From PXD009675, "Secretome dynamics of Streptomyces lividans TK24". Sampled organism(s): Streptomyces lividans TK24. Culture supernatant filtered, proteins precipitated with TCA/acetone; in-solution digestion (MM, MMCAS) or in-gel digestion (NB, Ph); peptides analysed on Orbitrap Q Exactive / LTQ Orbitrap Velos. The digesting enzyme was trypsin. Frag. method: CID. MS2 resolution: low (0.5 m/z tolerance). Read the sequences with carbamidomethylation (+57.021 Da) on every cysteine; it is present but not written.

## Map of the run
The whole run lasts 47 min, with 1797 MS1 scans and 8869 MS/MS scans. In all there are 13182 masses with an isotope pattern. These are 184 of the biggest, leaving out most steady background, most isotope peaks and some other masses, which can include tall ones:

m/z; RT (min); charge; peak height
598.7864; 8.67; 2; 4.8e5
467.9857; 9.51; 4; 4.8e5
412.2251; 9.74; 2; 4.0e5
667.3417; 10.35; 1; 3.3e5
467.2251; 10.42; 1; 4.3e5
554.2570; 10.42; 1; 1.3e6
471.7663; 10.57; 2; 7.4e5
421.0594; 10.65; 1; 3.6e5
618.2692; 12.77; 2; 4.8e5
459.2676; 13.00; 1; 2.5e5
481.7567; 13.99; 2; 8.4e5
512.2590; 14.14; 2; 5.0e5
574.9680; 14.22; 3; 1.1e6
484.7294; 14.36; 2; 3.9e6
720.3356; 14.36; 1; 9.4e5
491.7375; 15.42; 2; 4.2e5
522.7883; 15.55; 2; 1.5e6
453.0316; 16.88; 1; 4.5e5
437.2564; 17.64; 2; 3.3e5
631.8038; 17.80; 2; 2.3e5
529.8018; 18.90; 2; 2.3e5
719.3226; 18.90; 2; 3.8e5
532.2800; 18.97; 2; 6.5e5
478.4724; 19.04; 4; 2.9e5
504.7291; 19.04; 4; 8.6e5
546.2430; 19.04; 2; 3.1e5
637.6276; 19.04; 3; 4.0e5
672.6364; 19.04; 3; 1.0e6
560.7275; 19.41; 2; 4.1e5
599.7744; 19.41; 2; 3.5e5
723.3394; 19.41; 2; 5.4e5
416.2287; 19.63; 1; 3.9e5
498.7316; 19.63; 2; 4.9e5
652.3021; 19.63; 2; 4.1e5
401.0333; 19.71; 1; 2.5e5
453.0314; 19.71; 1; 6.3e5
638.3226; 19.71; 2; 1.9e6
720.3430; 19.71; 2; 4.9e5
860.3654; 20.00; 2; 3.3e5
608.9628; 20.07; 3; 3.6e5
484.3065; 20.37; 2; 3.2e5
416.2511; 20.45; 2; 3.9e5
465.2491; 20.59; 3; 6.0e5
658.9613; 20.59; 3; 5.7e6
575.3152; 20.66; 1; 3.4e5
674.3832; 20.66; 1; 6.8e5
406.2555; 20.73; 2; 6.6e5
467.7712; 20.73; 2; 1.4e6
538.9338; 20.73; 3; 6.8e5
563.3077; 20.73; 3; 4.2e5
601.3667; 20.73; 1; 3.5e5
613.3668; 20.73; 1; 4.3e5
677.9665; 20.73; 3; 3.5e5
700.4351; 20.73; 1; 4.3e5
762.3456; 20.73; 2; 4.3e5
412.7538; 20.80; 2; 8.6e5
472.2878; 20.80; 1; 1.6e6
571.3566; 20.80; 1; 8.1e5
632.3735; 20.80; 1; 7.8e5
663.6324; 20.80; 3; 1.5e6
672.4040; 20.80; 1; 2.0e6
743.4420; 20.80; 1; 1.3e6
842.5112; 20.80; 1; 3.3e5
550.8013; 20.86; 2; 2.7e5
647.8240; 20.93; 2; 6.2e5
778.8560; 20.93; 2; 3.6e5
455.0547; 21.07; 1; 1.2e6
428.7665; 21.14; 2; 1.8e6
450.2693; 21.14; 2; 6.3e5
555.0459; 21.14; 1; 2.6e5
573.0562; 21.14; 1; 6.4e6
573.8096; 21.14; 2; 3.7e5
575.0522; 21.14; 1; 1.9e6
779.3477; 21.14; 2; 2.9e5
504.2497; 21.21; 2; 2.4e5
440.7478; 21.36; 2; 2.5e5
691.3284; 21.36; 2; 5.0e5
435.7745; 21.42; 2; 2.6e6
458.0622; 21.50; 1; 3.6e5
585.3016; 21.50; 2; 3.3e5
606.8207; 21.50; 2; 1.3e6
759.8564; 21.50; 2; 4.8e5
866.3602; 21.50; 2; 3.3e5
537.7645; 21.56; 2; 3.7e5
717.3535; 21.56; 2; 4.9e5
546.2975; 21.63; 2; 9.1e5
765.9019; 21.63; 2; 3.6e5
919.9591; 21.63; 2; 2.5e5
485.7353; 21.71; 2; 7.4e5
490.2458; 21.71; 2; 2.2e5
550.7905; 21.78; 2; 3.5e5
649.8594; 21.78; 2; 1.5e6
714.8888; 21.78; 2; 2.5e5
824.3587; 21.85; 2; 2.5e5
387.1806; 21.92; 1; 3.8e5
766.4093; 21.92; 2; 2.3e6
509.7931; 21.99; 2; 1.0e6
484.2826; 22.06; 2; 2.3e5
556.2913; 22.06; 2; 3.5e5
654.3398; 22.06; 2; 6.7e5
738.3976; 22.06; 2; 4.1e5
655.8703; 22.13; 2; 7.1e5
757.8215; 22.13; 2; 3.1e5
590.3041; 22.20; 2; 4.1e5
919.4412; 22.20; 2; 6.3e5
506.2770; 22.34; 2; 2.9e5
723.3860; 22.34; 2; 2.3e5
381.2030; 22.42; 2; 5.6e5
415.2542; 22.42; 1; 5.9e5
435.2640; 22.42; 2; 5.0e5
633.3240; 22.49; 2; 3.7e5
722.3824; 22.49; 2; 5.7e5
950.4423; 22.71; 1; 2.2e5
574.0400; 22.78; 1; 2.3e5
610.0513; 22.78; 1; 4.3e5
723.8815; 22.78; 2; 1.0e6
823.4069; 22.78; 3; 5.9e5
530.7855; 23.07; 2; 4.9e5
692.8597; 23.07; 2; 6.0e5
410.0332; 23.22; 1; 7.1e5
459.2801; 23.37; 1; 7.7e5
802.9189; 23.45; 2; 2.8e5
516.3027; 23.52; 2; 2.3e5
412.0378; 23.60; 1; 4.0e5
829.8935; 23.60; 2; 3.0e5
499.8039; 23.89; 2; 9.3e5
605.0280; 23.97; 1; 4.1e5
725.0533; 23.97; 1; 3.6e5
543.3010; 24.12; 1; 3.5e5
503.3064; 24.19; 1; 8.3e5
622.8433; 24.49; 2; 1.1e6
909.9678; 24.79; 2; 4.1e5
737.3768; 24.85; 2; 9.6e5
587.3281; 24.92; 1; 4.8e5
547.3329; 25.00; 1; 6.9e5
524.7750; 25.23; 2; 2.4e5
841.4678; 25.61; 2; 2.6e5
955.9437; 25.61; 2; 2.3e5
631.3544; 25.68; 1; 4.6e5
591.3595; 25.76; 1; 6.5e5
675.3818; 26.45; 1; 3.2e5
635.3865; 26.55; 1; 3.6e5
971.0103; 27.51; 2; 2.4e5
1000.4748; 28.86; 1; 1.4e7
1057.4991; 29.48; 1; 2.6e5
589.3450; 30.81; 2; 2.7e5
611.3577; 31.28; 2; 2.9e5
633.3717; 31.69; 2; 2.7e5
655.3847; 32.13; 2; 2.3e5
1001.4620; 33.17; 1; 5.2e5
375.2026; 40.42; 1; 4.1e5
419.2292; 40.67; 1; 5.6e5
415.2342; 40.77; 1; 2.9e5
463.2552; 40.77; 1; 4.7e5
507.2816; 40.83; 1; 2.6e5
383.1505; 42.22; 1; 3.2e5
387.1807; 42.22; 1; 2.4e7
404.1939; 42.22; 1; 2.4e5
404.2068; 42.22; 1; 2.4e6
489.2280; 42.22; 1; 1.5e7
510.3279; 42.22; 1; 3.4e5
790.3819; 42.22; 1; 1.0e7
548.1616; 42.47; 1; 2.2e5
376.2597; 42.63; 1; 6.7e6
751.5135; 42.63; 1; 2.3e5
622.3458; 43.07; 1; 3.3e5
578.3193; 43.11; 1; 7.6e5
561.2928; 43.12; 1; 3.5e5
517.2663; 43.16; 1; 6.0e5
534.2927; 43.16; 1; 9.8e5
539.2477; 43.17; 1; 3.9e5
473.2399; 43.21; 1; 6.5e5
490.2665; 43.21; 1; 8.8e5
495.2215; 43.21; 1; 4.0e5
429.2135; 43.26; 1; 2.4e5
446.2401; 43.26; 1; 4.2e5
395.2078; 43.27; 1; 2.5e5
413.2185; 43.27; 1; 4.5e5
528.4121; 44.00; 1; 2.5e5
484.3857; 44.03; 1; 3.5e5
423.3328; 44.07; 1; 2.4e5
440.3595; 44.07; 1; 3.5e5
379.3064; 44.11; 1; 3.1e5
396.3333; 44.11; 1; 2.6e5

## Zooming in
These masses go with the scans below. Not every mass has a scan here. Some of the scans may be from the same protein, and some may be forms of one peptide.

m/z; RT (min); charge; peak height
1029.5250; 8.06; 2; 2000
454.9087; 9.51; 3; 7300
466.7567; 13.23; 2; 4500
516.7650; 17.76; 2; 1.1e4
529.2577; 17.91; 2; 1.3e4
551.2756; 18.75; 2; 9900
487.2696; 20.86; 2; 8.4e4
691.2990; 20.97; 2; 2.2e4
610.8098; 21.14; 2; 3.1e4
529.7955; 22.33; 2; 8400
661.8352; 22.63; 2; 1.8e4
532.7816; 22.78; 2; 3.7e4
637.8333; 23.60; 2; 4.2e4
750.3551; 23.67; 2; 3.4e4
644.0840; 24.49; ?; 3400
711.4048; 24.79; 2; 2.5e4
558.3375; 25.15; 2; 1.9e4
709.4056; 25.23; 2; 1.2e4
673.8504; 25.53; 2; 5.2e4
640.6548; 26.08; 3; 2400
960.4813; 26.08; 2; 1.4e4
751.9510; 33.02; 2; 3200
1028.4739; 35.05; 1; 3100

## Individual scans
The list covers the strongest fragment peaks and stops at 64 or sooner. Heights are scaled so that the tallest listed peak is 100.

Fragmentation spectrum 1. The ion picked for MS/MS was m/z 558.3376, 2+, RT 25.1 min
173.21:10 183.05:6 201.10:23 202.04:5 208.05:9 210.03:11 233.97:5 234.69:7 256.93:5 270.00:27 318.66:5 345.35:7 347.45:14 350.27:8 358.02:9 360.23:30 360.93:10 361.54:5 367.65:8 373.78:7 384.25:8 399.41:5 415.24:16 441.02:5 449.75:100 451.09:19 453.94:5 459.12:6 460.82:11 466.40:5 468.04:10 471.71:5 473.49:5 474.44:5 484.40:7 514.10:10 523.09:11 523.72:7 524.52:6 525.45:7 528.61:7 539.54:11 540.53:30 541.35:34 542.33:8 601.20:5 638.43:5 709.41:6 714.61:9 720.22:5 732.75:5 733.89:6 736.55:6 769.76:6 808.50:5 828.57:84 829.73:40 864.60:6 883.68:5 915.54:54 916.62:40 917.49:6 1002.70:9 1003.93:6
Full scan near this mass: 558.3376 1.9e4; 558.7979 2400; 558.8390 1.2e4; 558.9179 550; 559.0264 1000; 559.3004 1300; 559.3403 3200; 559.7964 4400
Ranking:
- LSSPSLAILSK - 0.95
Protein: Solute-binding lipoprotein (SLIV_05285, A0ABM5QWE4)
Fragment annotation: 173.21 [a2], 183.05 [b2-H2O], 201.10 [b2], 270.00 [b3-H2O], 347.45 [y3], 415.24 [y8 2+], 638.43 [b7-H2O], 714.61 [y7-NH3], 828.57 [y8], 829.73 [y8 isotope], 864.60 [b9-H2O], 915.54 [y9], 916.62 [y9 isotope], 1002.70 [y10]

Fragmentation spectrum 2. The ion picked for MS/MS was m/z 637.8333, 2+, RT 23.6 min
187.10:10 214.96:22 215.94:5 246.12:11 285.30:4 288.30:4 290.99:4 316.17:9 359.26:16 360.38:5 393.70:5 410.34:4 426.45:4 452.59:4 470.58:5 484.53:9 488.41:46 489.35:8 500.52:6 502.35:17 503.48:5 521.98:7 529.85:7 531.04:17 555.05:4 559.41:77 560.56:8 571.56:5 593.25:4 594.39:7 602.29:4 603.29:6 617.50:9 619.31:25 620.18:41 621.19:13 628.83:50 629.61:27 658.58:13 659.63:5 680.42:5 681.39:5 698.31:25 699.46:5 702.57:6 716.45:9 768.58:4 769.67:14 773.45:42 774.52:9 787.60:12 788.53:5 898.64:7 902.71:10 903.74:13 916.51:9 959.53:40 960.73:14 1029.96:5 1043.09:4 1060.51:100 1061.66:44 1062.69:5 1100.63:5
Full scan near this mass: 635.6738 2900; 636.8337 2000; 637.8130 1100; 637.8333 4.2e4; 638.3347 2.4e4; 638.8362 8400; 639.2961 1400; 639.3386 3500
Ranking:
- TLTGEDVAELAR - 0.99
Protein: Carboxypeptidase (SLIV_07480, A0ABM5QXJ3)
Fragment annotation: 187.10 [a2], 214.96 [b2], 246.12 [y2], 288.30 [a3], 316.17 [b3], 359.26 [y3], 360.38 [y3 isotope], 488.41 [y4], 489.35 [y4 isotope], 502.35 [b5], 503.48 [b5 isotope], 531.04 [y10 2+], 559.41 [y5], 560.56 [y5 isotope], 617.50 [b6], 628.83 [precursor-H2O 2+], 658.58 [y6], 659.63 [y6 isotope], 698.31 [b7-H2O], 699.46 [b7-H2O isotope], 716.45 [b7], 773.45 [y7], 774.52 [y7 isotope], 787.60 [b8], 788.53 [b8 isotope], 902.71 [y8], 916.51 [b9], 959.53 [y9], 1060.51 [y10], 1061.66 [y10 isotope], 1100.63 [b11]

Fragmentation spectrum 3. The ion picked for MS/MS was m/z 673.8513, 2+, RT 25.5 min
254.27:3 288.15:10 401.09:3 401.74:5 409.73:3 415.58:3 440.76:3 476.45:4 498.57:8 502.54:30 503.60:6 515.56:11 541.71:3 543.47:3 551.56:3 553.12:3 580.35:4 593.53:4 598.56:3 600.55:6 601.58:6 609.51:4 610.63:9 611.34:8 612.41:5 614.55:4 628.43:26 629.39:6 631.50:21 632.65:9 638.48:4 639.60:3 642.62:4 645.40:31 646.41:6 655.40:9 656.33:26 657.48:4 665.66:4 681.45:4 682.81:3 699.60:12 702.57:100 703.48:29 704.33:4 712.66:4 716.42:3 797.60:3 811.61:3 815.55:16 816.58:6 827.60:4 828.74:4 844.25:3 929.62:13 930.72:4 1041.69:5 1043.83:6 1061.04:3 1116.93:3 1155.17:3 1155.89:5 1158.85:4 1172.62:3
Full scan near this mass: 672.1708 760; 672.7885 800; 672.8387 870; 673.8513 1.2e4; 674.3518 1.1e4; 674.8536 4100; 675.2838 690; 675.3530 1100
Ranking:
- TSDNNIAETLLR - 0.99
Protein: Carboxypeptidase (SLIV_07480, A0ABM5QXJ3)
Fragment annotation: 288.15 [y2], 401.09 [b4-NH3], 502.54 [y4], 503.60 [y4 isotope], 628.43 [b6-NH3], 629.39 [b6-NH3 isotope], 631.50 [y5], 632.65 [y5 isotope], 645.40 [b6], 646.41 [b6 isotope], 699.60 [b7-NH3], 702.57 [y6], 703.48 [y6 isotope], 716.42 [b7], 797.60 [y7-H2O], 815.55 [y7], 816.58 [y7 isotope], 827.60 [b8-H2O], 929.62 [y8], 930.72 [y8 isotope], 1041.69 [b10-H2O], 1043.83 [y9], 1158.85 [y10], 1172.62 [b11]

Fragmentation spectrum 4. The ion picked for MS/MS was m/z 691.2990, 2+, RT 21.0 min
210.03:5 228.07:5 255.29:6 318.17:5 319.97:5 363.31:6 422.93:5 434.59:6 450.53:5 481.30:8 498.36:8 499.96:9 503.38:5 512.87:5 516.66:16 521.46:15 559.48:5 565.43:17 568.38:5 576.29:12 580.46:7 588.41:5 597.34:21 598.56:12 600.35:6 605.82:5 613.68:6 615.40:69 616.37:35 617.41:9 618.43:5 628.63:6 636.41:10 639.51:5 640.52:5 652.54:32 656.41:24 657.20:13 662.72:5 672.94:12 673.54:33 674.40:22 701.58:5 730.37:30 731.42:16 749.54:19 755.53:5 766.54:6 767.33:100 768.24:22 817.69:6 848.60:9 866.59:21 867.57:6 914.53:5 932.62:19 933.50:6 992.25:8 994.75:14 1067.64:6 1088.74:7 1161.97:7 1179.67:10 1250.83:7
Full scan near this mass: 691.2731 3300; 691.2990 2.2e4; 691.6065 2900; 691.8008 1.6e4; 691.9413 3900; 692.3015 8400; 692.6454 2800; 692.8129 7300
Ranking:
- TASQQVDSDSCAL - 0.99
Protein: Serine protease (SLIV_20450, A0ABM5R4G9)
Fragment annotation: 363.31 [y3], 450.53 [y4], 498.36 [b5-H2O], 516.66 [b5], 565.43 [y5], 615.40 [b6], 616.37 [b6 isotope], 652.54 [y6], 730.37 [b7], 731.42 [b7 isotope], 749.54 [y7-H2O], 767.33 [y7], 768.24 [y7 isotope], 817.69 [b8], 848.60 [y8-H2O], 866.59 [y8], 867.57 [y8 isotope], 914.53 [b9-H2O], 932.62 [b9], 933.50 [b9 isotope], 994.75 [y9], 1179.67 [b11], 1250.83 [b12]

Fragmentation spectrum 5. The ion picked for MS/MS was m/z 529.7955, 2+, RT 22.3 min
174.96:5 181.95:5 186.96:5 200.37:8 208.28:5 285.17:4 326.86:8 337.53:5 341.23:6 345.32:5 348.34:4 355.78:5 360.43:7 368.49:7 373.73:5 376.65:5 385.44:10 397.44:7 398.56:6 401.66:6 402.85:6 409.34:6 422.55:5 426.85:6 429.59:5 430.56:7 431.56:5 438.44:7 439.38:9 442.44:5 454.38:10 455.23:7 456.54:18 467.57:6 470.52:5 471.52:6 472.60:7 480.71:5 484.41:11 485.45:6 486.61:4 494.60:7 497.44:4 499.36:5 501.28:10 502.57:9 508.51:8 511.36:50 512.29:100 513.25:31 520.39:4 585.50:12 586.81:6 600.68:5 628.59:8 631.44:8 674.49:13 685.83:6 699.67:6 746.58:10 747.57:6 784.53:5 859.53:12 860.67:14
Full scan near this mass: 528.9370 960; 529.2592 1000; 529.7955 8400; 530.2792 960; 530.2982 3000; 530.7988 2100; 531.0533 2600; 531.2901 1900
Ranking:
- RMPAETVVR - 0.40
- AQIDGITVGGK - 0.15
Protein: Putative glutamate--cysteine ligase 2 (SLIV_02640, A0ABM5QV10), if the peptide is right
Fragment annotation under the best match: 368.49 [b3-NH3], 385.44 [b3], 438.44 [b4-H2O], 439.38 [b4-NH3], 456.54 [b4 or y4-H2O], 585.50 [b5], 674.49 [y6]

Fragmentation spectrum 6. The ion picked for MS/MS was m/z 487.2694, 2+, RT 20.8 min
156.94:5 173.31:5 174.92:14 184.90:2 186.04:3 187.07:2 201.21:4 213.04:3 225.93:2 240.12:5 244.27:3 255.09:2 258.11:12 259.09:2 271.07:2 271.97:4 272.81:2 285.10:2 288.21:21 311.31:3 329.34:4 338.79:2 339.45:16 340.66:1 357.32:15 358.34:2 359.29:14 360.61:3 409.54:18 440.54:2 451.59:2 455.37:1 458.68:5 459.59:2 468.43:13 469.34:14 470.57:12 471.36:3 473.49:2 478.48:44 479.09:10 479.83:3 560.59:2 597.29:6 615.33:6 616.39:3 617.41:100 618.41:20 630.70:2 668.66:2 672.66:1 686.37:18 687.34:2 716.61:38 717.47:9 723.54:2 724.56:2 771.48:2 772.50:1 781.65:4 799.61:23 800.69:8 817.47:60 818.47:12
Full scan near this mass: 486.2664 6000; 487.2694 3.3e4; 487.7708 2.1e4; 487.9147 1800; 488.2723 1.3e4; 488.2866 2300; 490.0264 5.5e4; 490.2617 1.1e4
Ranking:
- GVTVEEAIR - 0.99
Protein: Transaldolase (tal2, A0ABM5R7T3)
Fragment annotation: 174.92 [y1], 240.12 [b3-H2O], 258.11 [b3], 288.21 [y2], 329.34 [a4], 357.32 [b4], 358.34 [b4 isotope], 359.29 [y3], 409.54 [y7 2+], 468.43 [b5-H2O], 478.48 [precursor-H2O 2+], 597.29 [b6-H2O], 615.33 [b6], 616.39 [b6 isotope], 617.41 [y5], 618.41 [y5 isotope], 686.37 [b7], 687.34 [b7 isotope], 716.61 [y6], 717.47 [y6 isotope], 799.61 [b8], 800.69 [b8 isotope], 817.47 [y7], 818.47 [y7 isotope]

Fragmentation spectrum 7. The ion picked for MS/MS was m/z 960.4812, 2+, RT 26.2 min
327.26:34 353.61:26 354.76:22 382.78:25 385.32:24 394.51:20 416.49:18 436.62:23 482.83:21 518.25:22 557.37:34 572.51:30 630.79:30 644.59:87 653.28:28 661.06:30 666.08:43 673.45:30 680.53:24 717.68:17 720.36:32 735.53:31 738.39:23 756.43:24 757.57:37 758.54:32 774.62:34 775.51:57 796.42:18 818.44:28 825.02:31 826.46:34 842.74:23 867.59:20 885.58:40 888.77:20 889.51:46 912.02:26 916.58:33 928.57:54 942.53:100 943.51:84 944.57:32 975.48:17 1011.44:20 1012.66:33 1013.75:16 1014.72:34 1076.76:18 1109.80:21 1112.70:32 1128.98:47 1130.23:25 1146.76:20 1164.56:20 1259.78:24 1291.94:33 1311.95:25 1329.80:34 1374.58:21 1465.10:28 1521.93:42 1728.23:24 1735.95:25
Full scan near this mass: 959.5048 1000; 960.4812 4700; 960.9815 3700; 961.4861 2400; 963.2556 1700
Ranking:
- AISQGDGYDQQLADLAVR - 0.99
Protein: Transaldolase (tal2, A0ABM5R7T3)
Fragment annotation: 327.26 [y3-H2O], 572.51 [b6], 644.59 [y6], 757.57 [y7], 774.62 [b8-H2O], 775.51 [b8-NH3], 825.02 [y15 2+], 867.59 [y8-H2O], 885.58 [y8], 889.51 [b9-H2O], 1128.98 [y10], 1146.76 [b11-NH3], 1259.78 [b12-NH3], 1291.94 [y11], 1329.80 [b13-H2O], 1735.95 [y16]

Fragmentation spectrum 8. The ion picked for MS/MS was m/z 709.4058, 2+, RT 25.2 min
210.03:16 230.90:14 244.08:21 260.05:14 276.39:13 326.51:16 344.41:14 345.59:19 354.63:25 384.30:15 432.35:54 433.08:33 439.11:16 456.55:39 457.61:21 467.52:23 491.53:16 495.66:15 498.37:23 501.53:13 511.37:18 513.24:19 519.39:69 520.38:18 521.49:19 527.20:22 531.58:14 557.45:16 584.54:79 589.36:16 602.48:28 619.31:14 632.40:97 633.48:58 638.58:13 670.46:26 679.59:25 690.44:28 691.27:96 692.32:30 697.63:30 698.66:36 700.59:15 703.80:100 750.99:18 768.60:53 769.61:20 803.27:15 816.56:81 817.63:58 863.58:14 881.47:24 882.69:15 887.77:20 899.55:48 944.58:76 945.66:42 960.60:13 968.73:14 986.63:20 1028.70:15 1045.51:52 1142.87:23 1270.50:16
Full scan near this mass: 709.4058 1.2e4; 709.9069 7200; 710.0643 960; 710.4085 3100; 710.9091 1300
Ranking:
- TGTLTGAIALSGVTR - 0.99
Protein: Carboxypeptidase (SLIV_07480, A0ABM5QXJ3)
Fragment annotation: 260.05 [b3], 432.35 [y4], 513.24 [b6-H2O], 519.39 [y5], 520.38 [y5 isotope], 602.48 [b7], 632.40 [y6], 700.59 [precursor-H2O 2+], 816.56 [y8], 881.47 [b10-H2O], 899.55 [b10], 944.58 [y10], 945.66 [y10 isotope], 986.63 [b11], 1045.51 [y11]

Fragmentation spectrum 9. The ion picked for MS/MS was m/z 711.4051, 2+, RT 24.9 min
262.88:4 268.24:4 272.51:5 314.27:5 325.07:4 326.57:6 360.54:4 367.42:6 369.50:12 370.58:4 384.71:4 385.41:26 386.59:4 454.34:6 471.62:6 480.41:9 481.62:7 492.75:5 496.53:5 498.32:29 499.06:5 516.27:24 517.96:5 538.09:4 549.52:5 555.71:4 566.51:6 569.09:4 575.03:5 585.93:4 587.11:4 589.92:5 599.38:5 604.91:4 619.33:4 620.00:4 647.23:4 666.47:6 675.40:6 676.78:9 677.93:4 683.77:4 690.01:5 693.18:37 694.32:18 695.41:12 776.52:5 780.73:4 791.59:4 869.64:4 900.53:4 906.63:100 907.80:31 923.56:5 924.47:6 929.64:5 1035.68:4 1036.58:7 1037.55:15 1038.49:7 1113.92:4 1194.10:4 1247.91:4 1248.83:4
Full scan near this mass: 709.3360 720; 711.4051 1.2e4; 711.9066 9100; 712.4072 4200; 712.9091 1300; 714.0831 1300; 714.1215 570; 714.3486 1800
Ranking:
- ITTAEPDPVLPLR - 0.99
Protein: Solute-binding lipoprotein (SLIV_05285, A0ABM5QWE4)
Fragment annotation: 385.41 [y3], 386.59 [y3 isotope], 480.41 [y4-H2O], 498.32 [y4], 516.27 [b5], 906.63 [y8], 907.80 [y8 isotope], 924.47 [b9], 1035.68 [y9], 1037.55 [b10], 1038.49 [b10 isotope]

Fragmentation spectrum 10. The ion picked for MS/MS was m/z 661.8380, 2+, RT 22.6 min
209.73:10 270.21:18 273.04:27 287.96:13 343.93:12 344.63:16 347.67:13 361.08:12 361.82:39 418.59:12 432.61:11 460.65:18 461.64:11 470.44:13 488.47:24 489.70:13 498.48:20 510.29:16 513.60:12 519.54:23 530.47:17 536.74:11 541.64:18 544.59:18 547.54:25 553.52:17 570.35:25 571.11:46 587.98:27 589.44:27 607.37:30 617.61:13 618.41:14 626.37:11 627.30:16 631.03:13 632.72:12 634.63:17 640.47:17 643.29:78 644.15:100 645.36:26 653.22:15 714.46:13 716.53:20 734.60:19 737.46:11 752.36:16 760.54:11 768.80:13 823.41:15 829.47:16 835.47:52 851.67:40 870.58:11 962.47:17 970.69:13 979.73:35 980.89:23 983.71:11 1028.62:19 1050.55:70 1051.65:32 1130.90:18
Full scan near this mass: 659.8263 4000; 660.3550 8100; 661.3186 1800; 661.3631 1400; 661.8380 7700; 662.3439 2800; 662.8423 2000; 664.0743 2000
Ranking:
- GLVAFTQSGDTAR - 0.90
Protein: Pyruvate kinase (pyk1, A0ABN4DRD6)
Fragment annotation: 270.21 [b3], 418.59 [y8 2+], 470.44 [b5-H2O], 488.47 [b5], 519.54 [y5], 589.44 [b6 or y6-NH3], 653.22 [precursor-H2O 2+], 716.53 [y7-H2O], 734.60 [y7], 835.47 [y8]

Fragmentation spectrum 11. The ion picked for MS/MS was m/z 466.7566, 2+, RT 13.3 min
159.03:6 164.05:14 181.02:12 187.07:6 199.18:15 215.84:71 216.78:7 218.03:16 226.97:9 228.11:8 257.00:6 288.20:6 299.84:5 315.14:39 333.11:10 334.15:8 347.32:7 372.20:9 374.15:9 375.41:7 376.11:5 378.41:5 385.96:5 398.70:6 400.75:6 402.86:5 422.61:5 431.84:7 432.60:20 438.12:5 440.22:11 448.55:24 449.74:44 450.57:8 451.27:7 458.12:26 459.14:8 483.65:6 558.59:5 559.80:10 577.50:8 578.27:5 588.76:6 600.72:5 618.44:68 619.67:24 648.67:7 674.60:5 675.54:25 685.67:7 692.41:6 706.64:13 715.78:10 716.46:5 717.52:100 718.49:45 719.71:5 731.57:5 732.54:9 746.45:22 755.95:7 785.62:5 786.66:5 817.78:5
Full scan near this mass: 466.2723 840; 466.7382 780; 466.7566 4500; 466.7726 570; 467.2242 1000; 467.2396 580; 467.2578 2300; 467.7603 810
Ranking:
- SQVSVVDAK - 0.98
Protein: Lipoprotein (SLIV_11215, A0ABM5QZ90)
Fragment annotation: 199.18 [b2-NH3], 215.84 [b2], 218.03 [y2], 315.14 [b3], 333.11 [y3], 458.12 [precursor-H2O 2+], 618.44 [y6], 717.52 [y7], 718.49 [y7 isotope]

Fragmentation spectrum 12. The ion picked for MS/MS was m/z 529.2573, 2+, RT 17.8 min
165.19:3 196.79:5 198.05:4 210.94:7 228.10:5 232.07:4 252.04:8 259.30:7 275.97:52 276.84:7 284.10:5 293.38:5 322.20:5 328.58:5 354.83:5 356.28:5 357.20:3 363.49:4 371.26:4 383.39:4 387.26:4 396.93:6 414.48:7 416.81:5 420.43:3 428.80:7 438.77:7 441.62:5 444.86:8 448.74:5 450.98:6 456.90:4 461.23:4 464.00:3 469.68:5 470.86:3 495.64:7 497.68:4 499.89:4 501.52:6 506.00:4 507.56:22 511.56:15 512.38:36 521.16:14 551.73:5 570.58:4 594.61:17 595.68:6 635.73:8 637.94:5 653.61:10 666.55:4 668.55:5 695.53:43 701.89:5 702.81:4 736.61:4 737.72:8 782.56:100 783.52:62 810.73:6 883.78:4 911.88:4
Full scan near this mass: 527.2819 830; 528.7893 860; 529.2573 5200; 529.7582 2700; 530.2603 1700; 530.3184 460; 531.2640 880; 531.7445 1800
Ranking:
- FQSTSGGAFR - 0.98
Protein: non-specific serine/threonine protein kinase (SLIV_15835, A0ABN4DS02)
Fragment annotation: 259.30 [b2-NH3], 275.97 [b2], 322.20 [y2], 507.56 [y5], 594.61 [y6], 595.68 [y6 isotope], 695.53 [y7], 736.61 [b8], 782.56 [y8], 783.52 [y8 isotope]

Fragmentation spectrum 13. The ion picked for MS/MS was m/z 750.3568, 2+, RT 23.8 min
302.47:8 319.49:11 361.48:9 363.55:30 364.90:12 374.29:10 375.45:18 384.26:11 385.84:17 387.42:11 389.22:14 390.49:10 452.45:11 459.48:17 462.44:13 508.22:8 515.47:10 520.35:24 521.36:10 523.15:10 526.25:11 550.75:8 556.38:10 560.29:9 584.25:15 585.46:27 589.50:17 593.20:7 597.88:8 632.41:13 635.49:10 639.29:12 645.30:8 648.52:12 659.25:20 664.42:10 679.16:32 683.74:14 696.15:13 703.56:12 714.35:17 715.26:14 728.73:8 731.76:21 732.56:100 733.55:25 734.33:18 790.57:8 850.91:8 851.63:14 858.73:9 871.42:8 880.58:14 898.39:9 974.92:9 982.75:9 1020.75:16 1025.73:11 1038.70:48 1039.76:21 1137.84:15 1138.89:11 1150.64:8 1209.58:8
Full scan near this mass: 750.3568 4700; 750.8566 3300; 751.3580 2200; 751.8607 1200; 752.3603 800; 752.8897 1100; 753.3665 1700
Ranking:
- NTFVGTFTPEDGSK - 0.90
Protein: Lipoprotein (SLIV_11215, A0ABM5QZ90)
Fragment annotation: 462.44 [b4], 632.41 [y6], 733.55 [y7], 851.63 [b8-NH3], 880.58 [y8], 1038.70 [y10], 1039.76 [y10 isotope], 1137.84 [y11], 1138.89 [y11 isotope], 1209.58 [b11]

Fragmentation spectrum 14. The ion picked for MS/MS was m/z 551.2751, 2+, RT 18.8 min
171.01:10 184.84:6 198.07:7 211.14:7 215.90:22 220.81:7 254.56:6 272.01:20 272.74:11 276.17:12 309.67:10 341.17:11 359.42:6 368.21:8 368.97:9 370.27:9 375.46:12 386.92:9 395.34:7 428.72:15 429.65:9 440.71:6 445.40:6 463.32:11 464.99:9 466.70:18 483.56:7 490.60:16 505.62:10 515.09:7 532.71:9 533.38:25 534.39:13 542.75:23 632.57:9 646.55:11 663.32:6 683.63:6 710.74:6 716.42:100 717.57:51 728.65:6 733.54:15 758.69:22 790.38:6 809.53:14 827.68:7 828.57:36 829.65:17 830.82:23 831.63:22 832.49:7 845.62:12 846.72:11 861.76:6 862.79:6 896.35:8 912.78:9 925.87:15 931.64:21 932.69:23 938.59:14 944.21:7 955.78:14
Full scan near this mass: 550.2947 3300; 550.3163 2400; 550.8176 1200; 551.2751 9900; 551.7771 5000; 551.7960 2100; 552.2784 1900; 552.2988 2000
Ranking:
- GITNPEDVEK - 0.99
Protein: Lipoprotein (SLIV_11215, A0ABM5QZ90)
Fragment annotation: 276.17 [y2], 368.21 [b4-H2O], 375.46 [y3], 466.70 [y8 2+], 483.56 [b5], 490.60 [y4], 542.75 [precursor-H2O 2+], 716.42 [y6], 717.57 [y6 isotope], 809.53 [b8-NH3], 830.82 [y7], 931.64 [y8], 938.59 [b9-NH3], 955.78 [b9]

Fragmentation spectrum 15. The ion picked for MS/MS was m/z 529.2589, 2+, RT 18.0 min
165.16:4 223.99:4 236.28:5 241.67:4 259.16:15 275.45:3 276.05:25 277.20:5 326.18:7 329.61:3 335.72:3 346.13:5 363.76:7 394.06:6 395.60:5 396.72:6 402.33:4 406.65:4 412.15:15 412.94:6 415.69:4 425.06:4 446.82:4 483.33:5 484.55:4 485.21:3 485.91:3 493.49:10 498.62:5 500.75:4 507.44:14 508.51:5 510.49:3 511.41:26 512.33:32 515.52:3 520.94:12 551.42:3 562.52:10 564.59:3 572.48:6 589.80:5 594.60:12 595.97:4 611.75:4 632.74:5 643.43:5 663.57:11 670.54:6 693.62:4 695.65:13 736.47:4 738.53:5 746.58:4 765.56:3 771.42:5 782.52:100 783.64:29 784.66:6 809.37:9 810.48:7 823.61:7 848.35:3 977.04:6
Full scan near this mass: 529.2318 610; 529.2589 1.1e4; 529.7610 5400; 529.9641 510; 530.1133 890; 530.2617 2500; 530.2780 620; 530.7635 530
Same precursor as scan 12 and at about the same time. The peaks in common include scan 12's b2, b8, y5, y6, y7 and y8.
Ranking:
- FQSTSGGAFR - 0.98
Protein: non-specific serine/threonine protein kinase (SLIV_15835, A0ABN4DS02)
Fragment annotation: 259.16 [b2-NH3], 276.05 [b2], 507.44 [y5], 508.51 [y5 isotope], 551.42 [b5], 594.60 [y6], 695.65 [y7], 736.47 [b8], 765.56 [y8-NH3], 782.52 [y8], 783.64 [y8 isotope]

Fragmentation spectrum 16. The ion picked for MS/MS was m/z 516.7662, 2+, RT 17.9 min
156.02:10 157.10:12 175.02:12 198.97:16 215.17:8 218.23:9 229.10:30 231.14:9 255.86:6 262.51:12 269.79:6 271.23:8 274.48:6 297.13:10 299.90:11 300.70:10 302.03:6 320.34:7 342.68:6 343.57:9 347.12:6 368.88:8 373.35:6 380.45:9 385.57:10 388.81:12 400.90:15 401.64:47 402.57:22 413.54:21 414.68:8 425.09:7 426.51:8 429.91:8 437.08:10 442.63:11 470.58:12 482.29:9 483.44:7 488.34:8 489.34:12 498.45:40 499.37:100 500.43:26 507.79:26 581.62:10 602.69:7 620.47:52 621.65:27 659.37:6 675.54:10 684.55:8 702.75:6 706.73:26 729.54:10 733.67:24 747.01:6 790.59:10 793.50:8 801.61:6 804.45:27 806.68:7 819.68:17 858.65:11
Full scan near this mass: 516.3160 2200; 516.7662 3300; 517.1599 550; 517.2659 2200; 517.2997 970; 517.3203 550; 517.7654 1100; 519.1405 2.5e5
Ranking:
- IDALGTDEAK - 0.98
Protein: Transaldolase (tal2, A0ABM5R7T3)
Fragment annotation: 218.23 [y2], 229.10 [b2], 413.54 [b4], 414.68 [b4 isotope], 470.58 [b5], 507.79 [precursor-H2O 2+], 620.47 [y6], 621.65 [y6 isotope], 733.67 [y7], 804.45 [y8]

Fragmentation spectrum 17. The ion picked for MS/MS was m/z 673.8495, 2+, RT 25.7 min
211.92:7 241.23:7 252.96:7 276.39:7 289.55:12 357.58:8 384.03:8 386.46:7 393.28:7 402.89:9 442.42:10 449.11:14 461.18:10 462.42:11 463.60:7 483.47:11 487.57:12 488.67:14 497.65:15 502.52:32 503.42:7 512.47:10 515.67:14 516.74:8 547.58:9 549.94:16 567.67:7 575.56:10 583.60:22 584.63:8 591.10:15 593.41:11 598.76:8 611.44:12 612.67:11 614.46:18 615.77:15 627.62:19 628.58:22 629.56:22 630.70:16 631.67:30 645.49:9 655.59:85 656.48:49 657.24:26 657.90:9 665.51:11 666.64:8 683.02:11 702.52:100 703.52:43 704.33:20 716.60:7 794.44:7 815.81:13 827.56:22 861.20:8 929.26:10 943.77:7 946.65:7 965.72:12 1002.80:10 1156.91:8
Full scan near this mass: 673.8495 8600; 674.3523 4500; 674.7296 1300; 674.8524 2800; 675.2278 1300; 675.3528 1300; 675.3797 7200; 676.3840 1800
The same precursor as scan 3 and at about the same time. Shared peaks include scan 3's b6, b7, y4, y5, y6 and y7.
Ranking:
- TSDNNIAETLLR - 0.99
Protein: Carboxypeptidase (SLIV_07480, A0ABM5QXJ3)
Fragment annotation: 276.39 [a3], 502.52 [y4], 503.42 [y4 isotope], 614.46 [y5-NH3 or y11-H2O 2+], 628.58 [b6-NH3], 631.67 [y5], 645.49 [b6], 702.52 [y6], 703.52 [y6 isotope], 716.60 [b7], 815.81 [y7], 827.56 [b8-H2O], 946.65 [b9]

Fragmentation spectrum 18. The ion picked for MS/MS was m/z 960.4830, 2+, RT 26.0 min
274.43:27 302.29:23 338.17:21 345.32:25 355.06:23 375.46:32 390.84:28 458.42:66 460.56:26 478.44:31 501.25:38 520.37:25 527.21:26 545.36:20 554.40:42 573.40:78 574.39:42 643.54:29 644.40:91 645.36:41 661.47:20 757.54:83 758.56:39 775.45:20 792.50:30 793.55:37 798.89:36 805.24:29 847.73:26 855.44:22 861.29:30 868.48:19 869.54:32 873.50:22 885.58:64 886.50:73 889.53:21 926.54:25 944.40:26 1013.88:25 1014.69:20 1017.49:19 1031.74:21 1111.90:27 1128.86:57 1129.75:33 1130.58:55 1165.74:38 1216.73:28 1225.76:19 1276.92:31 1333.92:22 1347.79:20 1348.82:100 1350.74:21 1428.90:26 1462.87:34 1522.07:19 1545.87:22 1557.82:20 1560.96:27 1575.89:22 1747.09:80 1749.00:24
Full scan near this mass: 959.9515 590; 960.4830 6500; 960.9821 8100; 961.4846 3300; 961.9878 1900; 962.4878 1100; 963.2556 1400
Same precursor as scan 7 and at about the same time. The peaks in common include that scan's y6, y7, y8 and y10.
Ranking:
- AISQGDGYDQQLADLAVR - 0.90
Protein: Transaldolase (tal2, A0ABM5R7T3)
Fragment annotation: 274.43 [y2], 345.32 [y3], 458.42 [y4], 554.40 [b6-H2O], 573.40 [y5], 644.40 [y6], 645.36 [y6 isotope], 757.54 [y7], 758.56 [y7 isotope], 775.45 [b8-NH3], 792.50 [b8], 868.48 [y16 2+], 885.58 [y8], 889.53 [b9-H2O], 1013.88 [y9], 1014.69 [y9 isotope], 1017.49 [b10-H2O], 1128.86 [y10], 1129.75 [y10 isotope], 1347.79 [b13], 1348.82 [y12], 1462.87 [b14], 1557.82 [b15-H2O], 1575.89 [b15]

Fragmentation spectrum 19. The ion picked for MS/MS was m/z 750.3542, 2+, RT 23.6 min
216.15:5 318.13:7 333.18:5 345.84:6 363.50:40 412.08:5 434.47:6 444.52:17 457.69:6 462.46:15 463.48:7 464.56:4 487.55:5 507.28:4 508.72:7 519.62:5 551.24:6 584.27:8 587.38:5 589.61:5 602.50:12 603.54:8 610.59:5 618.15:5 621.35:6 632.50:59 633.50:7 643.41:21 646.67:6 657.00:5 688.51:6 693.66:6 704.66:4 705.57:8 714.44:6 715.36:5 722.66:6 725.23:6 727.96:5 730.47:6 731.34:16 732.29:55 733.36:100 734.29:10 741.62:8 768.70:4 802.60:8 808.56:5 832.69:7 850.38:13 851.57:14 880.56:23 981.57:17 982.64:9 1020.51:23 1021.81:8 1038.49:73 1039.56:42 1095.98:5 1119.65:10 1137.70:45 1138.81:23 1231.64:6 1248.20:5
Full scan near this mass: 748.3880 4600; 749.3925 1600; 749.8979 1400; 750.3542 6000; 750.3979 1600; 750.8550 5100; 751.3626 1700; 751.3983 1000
Same precursor as scan 13 and at about the same time. Recurring here: scan 13's b4, y6, y7, y8, y10 and y11.
Ranking:
- NTFVGTFTPEDGSK - 0.99
Protein: Lipoprotein (SLIV_11215, A0ABM5QZ90)
Fragment annotation: 363.50 [b3], 434.47 [a4], 444.52 [b4-H2O], 462.46 [b4], 602.50 [b6-H2O], 632.50 [y6], 633.50 [y6 isotope], 693.66 [y13 2+], 733.36 [y7], 734.29 [y7 isotope], 741.62 [precursor-H2O 2+], 850.38 [b8-H2O], 851.57 [b8-NH3], 880.56 [y8], 981.57 [y9], 982.64 [y9 isotope], 1020.51 [y10-H2O], 1038.49 [y10], 1039.56 [y10 isotope], 1119.65 [y11-H2O], 1137.70 [y11], 1138.81 [y11 isotope]

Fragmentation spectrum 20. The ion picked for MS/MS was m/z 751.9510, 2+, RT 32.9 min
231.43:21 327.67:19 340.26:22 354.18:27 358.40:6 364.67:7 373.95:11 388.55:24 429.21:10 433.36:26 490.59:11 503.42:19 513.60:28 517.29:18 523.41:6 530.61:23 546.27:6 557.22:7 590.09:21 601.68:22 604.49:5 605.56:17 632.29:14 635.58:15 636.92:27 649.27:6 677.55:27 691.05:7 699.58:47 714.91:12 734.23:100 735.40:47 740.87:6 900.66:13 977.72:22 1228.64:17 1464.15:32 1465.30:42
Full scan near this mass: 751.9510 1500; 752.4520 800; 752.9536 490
Ranking: unknown

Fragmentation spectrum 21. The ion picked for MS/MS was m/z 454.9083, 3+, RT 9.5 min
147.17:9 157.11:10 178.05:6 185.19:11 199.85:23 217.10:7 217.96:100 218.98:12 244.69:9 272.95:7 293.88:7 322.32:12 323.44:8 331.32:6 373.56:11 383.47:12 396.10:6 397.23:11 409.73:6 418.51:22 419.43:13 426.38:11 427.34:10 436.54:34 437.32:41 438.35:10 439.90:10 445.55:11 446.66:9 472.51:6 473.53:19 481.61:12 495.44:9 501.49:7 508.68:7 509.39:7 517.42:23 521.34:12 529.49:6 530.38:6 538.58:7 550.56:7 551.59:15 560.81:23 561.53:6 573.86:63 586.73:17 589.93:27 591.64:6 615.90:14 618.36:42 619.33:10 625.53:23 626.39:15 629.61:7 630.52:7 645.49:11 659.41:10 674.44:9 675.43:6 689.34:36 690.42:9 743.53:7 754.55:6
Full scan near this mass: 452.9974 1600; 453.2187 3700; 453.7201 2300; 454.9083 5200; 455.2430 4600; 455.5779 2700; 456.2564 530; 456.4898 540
Ranking:
- LAHNTHATVAEAK - 0.99
Protein: Transaldolase (tal2, A0ABM5R7T3)
Fragment annotation: 147.17 [y1], 185.19 [b2], 217.96 [y2], 322.32 [b3], 373.56 [b7 2+], 436.54 [b4], 473.53 [b9 2+], 517.42 [y5], 521.34 [y10 2+], 589.93 [y11 2+], 618.36 [y6], 619.33 [y6 isotope], 625.53 [y12 2+], 674.44 [b6], 689.34 [y7], 690.42 [y7 isotope]

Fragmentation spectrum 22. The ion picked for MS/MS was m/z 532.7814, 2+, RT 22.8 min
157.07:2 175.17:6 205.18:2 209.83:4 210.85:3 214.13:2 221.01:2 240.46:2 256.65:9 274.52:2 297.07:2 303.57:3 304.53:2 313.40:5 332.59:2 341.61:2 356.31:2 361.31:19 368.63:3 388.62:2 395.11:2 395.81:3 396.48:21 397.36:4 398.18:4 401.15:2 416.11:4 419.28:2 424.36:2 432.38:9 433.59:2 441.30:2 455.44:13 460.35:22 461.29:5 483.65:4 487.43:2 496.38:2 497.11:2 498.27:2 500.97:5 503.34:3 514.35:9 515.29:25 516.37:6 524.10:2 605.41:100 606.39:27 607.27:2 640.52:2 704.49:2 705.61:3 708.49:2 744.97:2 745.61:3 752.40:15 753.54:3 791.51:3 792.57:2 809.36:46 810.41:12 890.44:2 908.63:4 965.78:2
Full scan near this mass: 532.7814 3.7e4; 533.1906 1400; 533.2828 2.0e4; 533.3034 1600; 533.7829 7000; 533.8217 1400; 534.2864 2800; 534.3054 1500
Ranking:
- VGVGM(ox)PFSVR - 0.99
Protein: Lipoprotein (SLIV_11215, A0ABM5QZ90)
Fragment annotation: 175.17 [y1], 313.40 [b4], 361.31 [y3], 396.48 [y7-H2O 2+], 432.38 [a5], 460.35 [b5], 461.29 [b5 isotope], 605.41 [y5], 606.39 [y5 isotope], 704.49 [b7], 752.40 [y6], 753.54 [y6 isotope], 809.36 [y7], 810.41 [y7 isotope], 908.63 [y8]

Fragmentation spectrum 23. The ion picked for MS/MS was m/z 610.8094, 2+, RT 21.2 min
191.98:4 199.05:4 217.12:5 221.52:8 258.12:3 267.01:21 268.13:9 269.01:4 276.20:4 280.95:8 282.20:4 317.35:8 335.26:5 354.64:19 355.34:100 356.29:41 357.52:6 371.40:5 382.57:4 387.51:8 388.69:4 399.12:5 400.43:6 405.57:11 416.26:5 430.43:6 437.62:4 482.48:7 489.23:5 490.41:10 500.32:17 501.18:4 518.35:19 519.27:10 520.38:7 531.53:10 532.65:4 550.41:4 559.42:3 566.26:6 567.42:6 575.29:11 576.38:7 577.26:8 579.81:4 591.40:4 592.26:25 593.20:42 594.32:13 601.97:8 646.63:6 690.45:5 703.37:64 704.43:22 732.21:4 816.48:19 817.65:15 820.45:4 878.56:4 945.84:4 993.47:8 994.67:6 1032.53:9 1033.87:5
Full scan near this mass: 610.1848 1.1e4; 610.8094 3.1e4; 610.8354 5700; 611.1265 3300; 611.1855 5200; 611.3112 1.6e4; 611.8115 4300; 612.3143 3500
Ranking:
- STSEIGDTLAAR - 0.99
Protein: 3-isopropylmalate dehydrogenase (leuB, A0ABN4DPD0)
Fragment annotation: 258.12 [b3-H2O], 276.20 [b3], 317.35 [y3], 430.43 [y4], 490.41 [a5], 500.32 [b5-H2O], 501.18 [b5-H2O isotope], 518.35 [b5], 531.53 [y5], 532.65 [y5 isotope], 575.29 [b6], 601.97 [precursor-H2O 2+], 690.45 [b7], 703.37 [y7], 704.43 [y7 isotope], 816.48 [y8], 1032.53 [y10]

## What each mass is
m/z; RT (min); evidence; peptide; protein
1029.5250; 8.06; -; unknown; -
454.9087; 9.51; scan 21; LAHNTHATVAEAK; tal2
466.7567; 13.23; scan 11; SQVSVVDAK; Lipoprotein (A0ABM5QZ90)
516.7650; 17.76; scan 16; IDALGTDEAK; tal2
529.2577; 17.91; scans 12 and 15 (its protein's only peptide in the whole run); FQSTSGGAFR; non-specific serine/threonine protein kinase (A0ABN4DS02) (rests on one peptide)
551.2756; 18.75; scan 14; GITNPEDVEK; Lipoprotein (A0ABM5QZ90)
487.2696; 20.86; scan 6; GVTVEEAIR; tal2
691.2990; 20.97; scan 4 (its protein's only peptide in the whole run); TASQQVDSDSCAL; Serine protease (A0ABM5R4G9) (rests on one peptide)
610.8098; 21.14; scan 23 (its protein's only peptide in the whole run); STSEIGDTLAAR; leuB (rests on one peptide)
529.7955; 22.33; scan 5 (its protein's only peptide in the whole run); RMPAETVVR (only a guess); Putative glutamate--cysteine ligase 2 (A0ABM5QV10), if the peptide is right (rests on one peptide)
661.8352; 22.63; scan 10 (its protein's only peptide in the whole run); GLVAFTQSGDTAR; pyk1 (rests on one peptide)
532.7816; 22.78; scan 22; VGVGM(ox)PFSVR; Lipoprotein (A0ABM5QZ90)
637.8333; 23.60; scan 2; TLTGEDVAELAR; Carboxypeptidase (A0ABM5QXJ3)
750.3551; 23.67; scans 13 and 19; NTFVGTFTPEDGSK; Lipoprotein (A0ABM5QZ90)
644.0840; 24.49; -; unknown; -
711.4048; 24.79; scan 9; ITTAEPDPVLPLR; Solute-binding lipoprotein (A0ABM5QWE4)
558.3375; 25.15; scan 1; LSSPSLAILSK; Solute-binding lipoprotein (A0ABM5QWE4)
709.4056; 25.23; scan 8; TGTLTGAIALSGVTR; Carboxypeptidase (A0ABM5QXJ3)
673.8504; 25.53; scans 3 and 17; TSDNNIAETLLR; Carboxypeptidase (A0ABM5QXJ3)
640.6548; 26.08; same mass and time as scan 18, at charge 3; AISQGDGYDQQLADLAVR; tal2
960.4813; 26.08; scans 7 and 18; AISQGDGYDQQLADLAVR; tal2
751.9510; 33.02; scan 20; unknown; -
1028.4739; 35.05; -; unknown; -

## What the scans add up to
- Scans 1 and 9: 2 peptides of Solute-binding lipoprotein (SLIV_05285, A0ABM5QWE4). These scans cover residues 152-175 of its 501 residues.
- Scans 2, 3, 8 and 17: 3 peptides of Carboxypeptidase (SLIV_07480, A0ABM5QXJ3). These scans cover residues 161-172, 282-293 and 398-412 of its 451 residues.
- Scans 6, 7, 16, 18 and 21: 4 peptides of Transaldolase (tal2, A0ABM5R7T3). These scans cover residues 52-78, 114-126 and 215-224 of its 372 residues.
- Scans 11, 13, 14, 19 and 22: 4 peptides of Lipoprotein (SLIV_11215, A0ABM5QZ90). These scans cover residues 161-184, 188-197 and 263-271 of its 419 residues.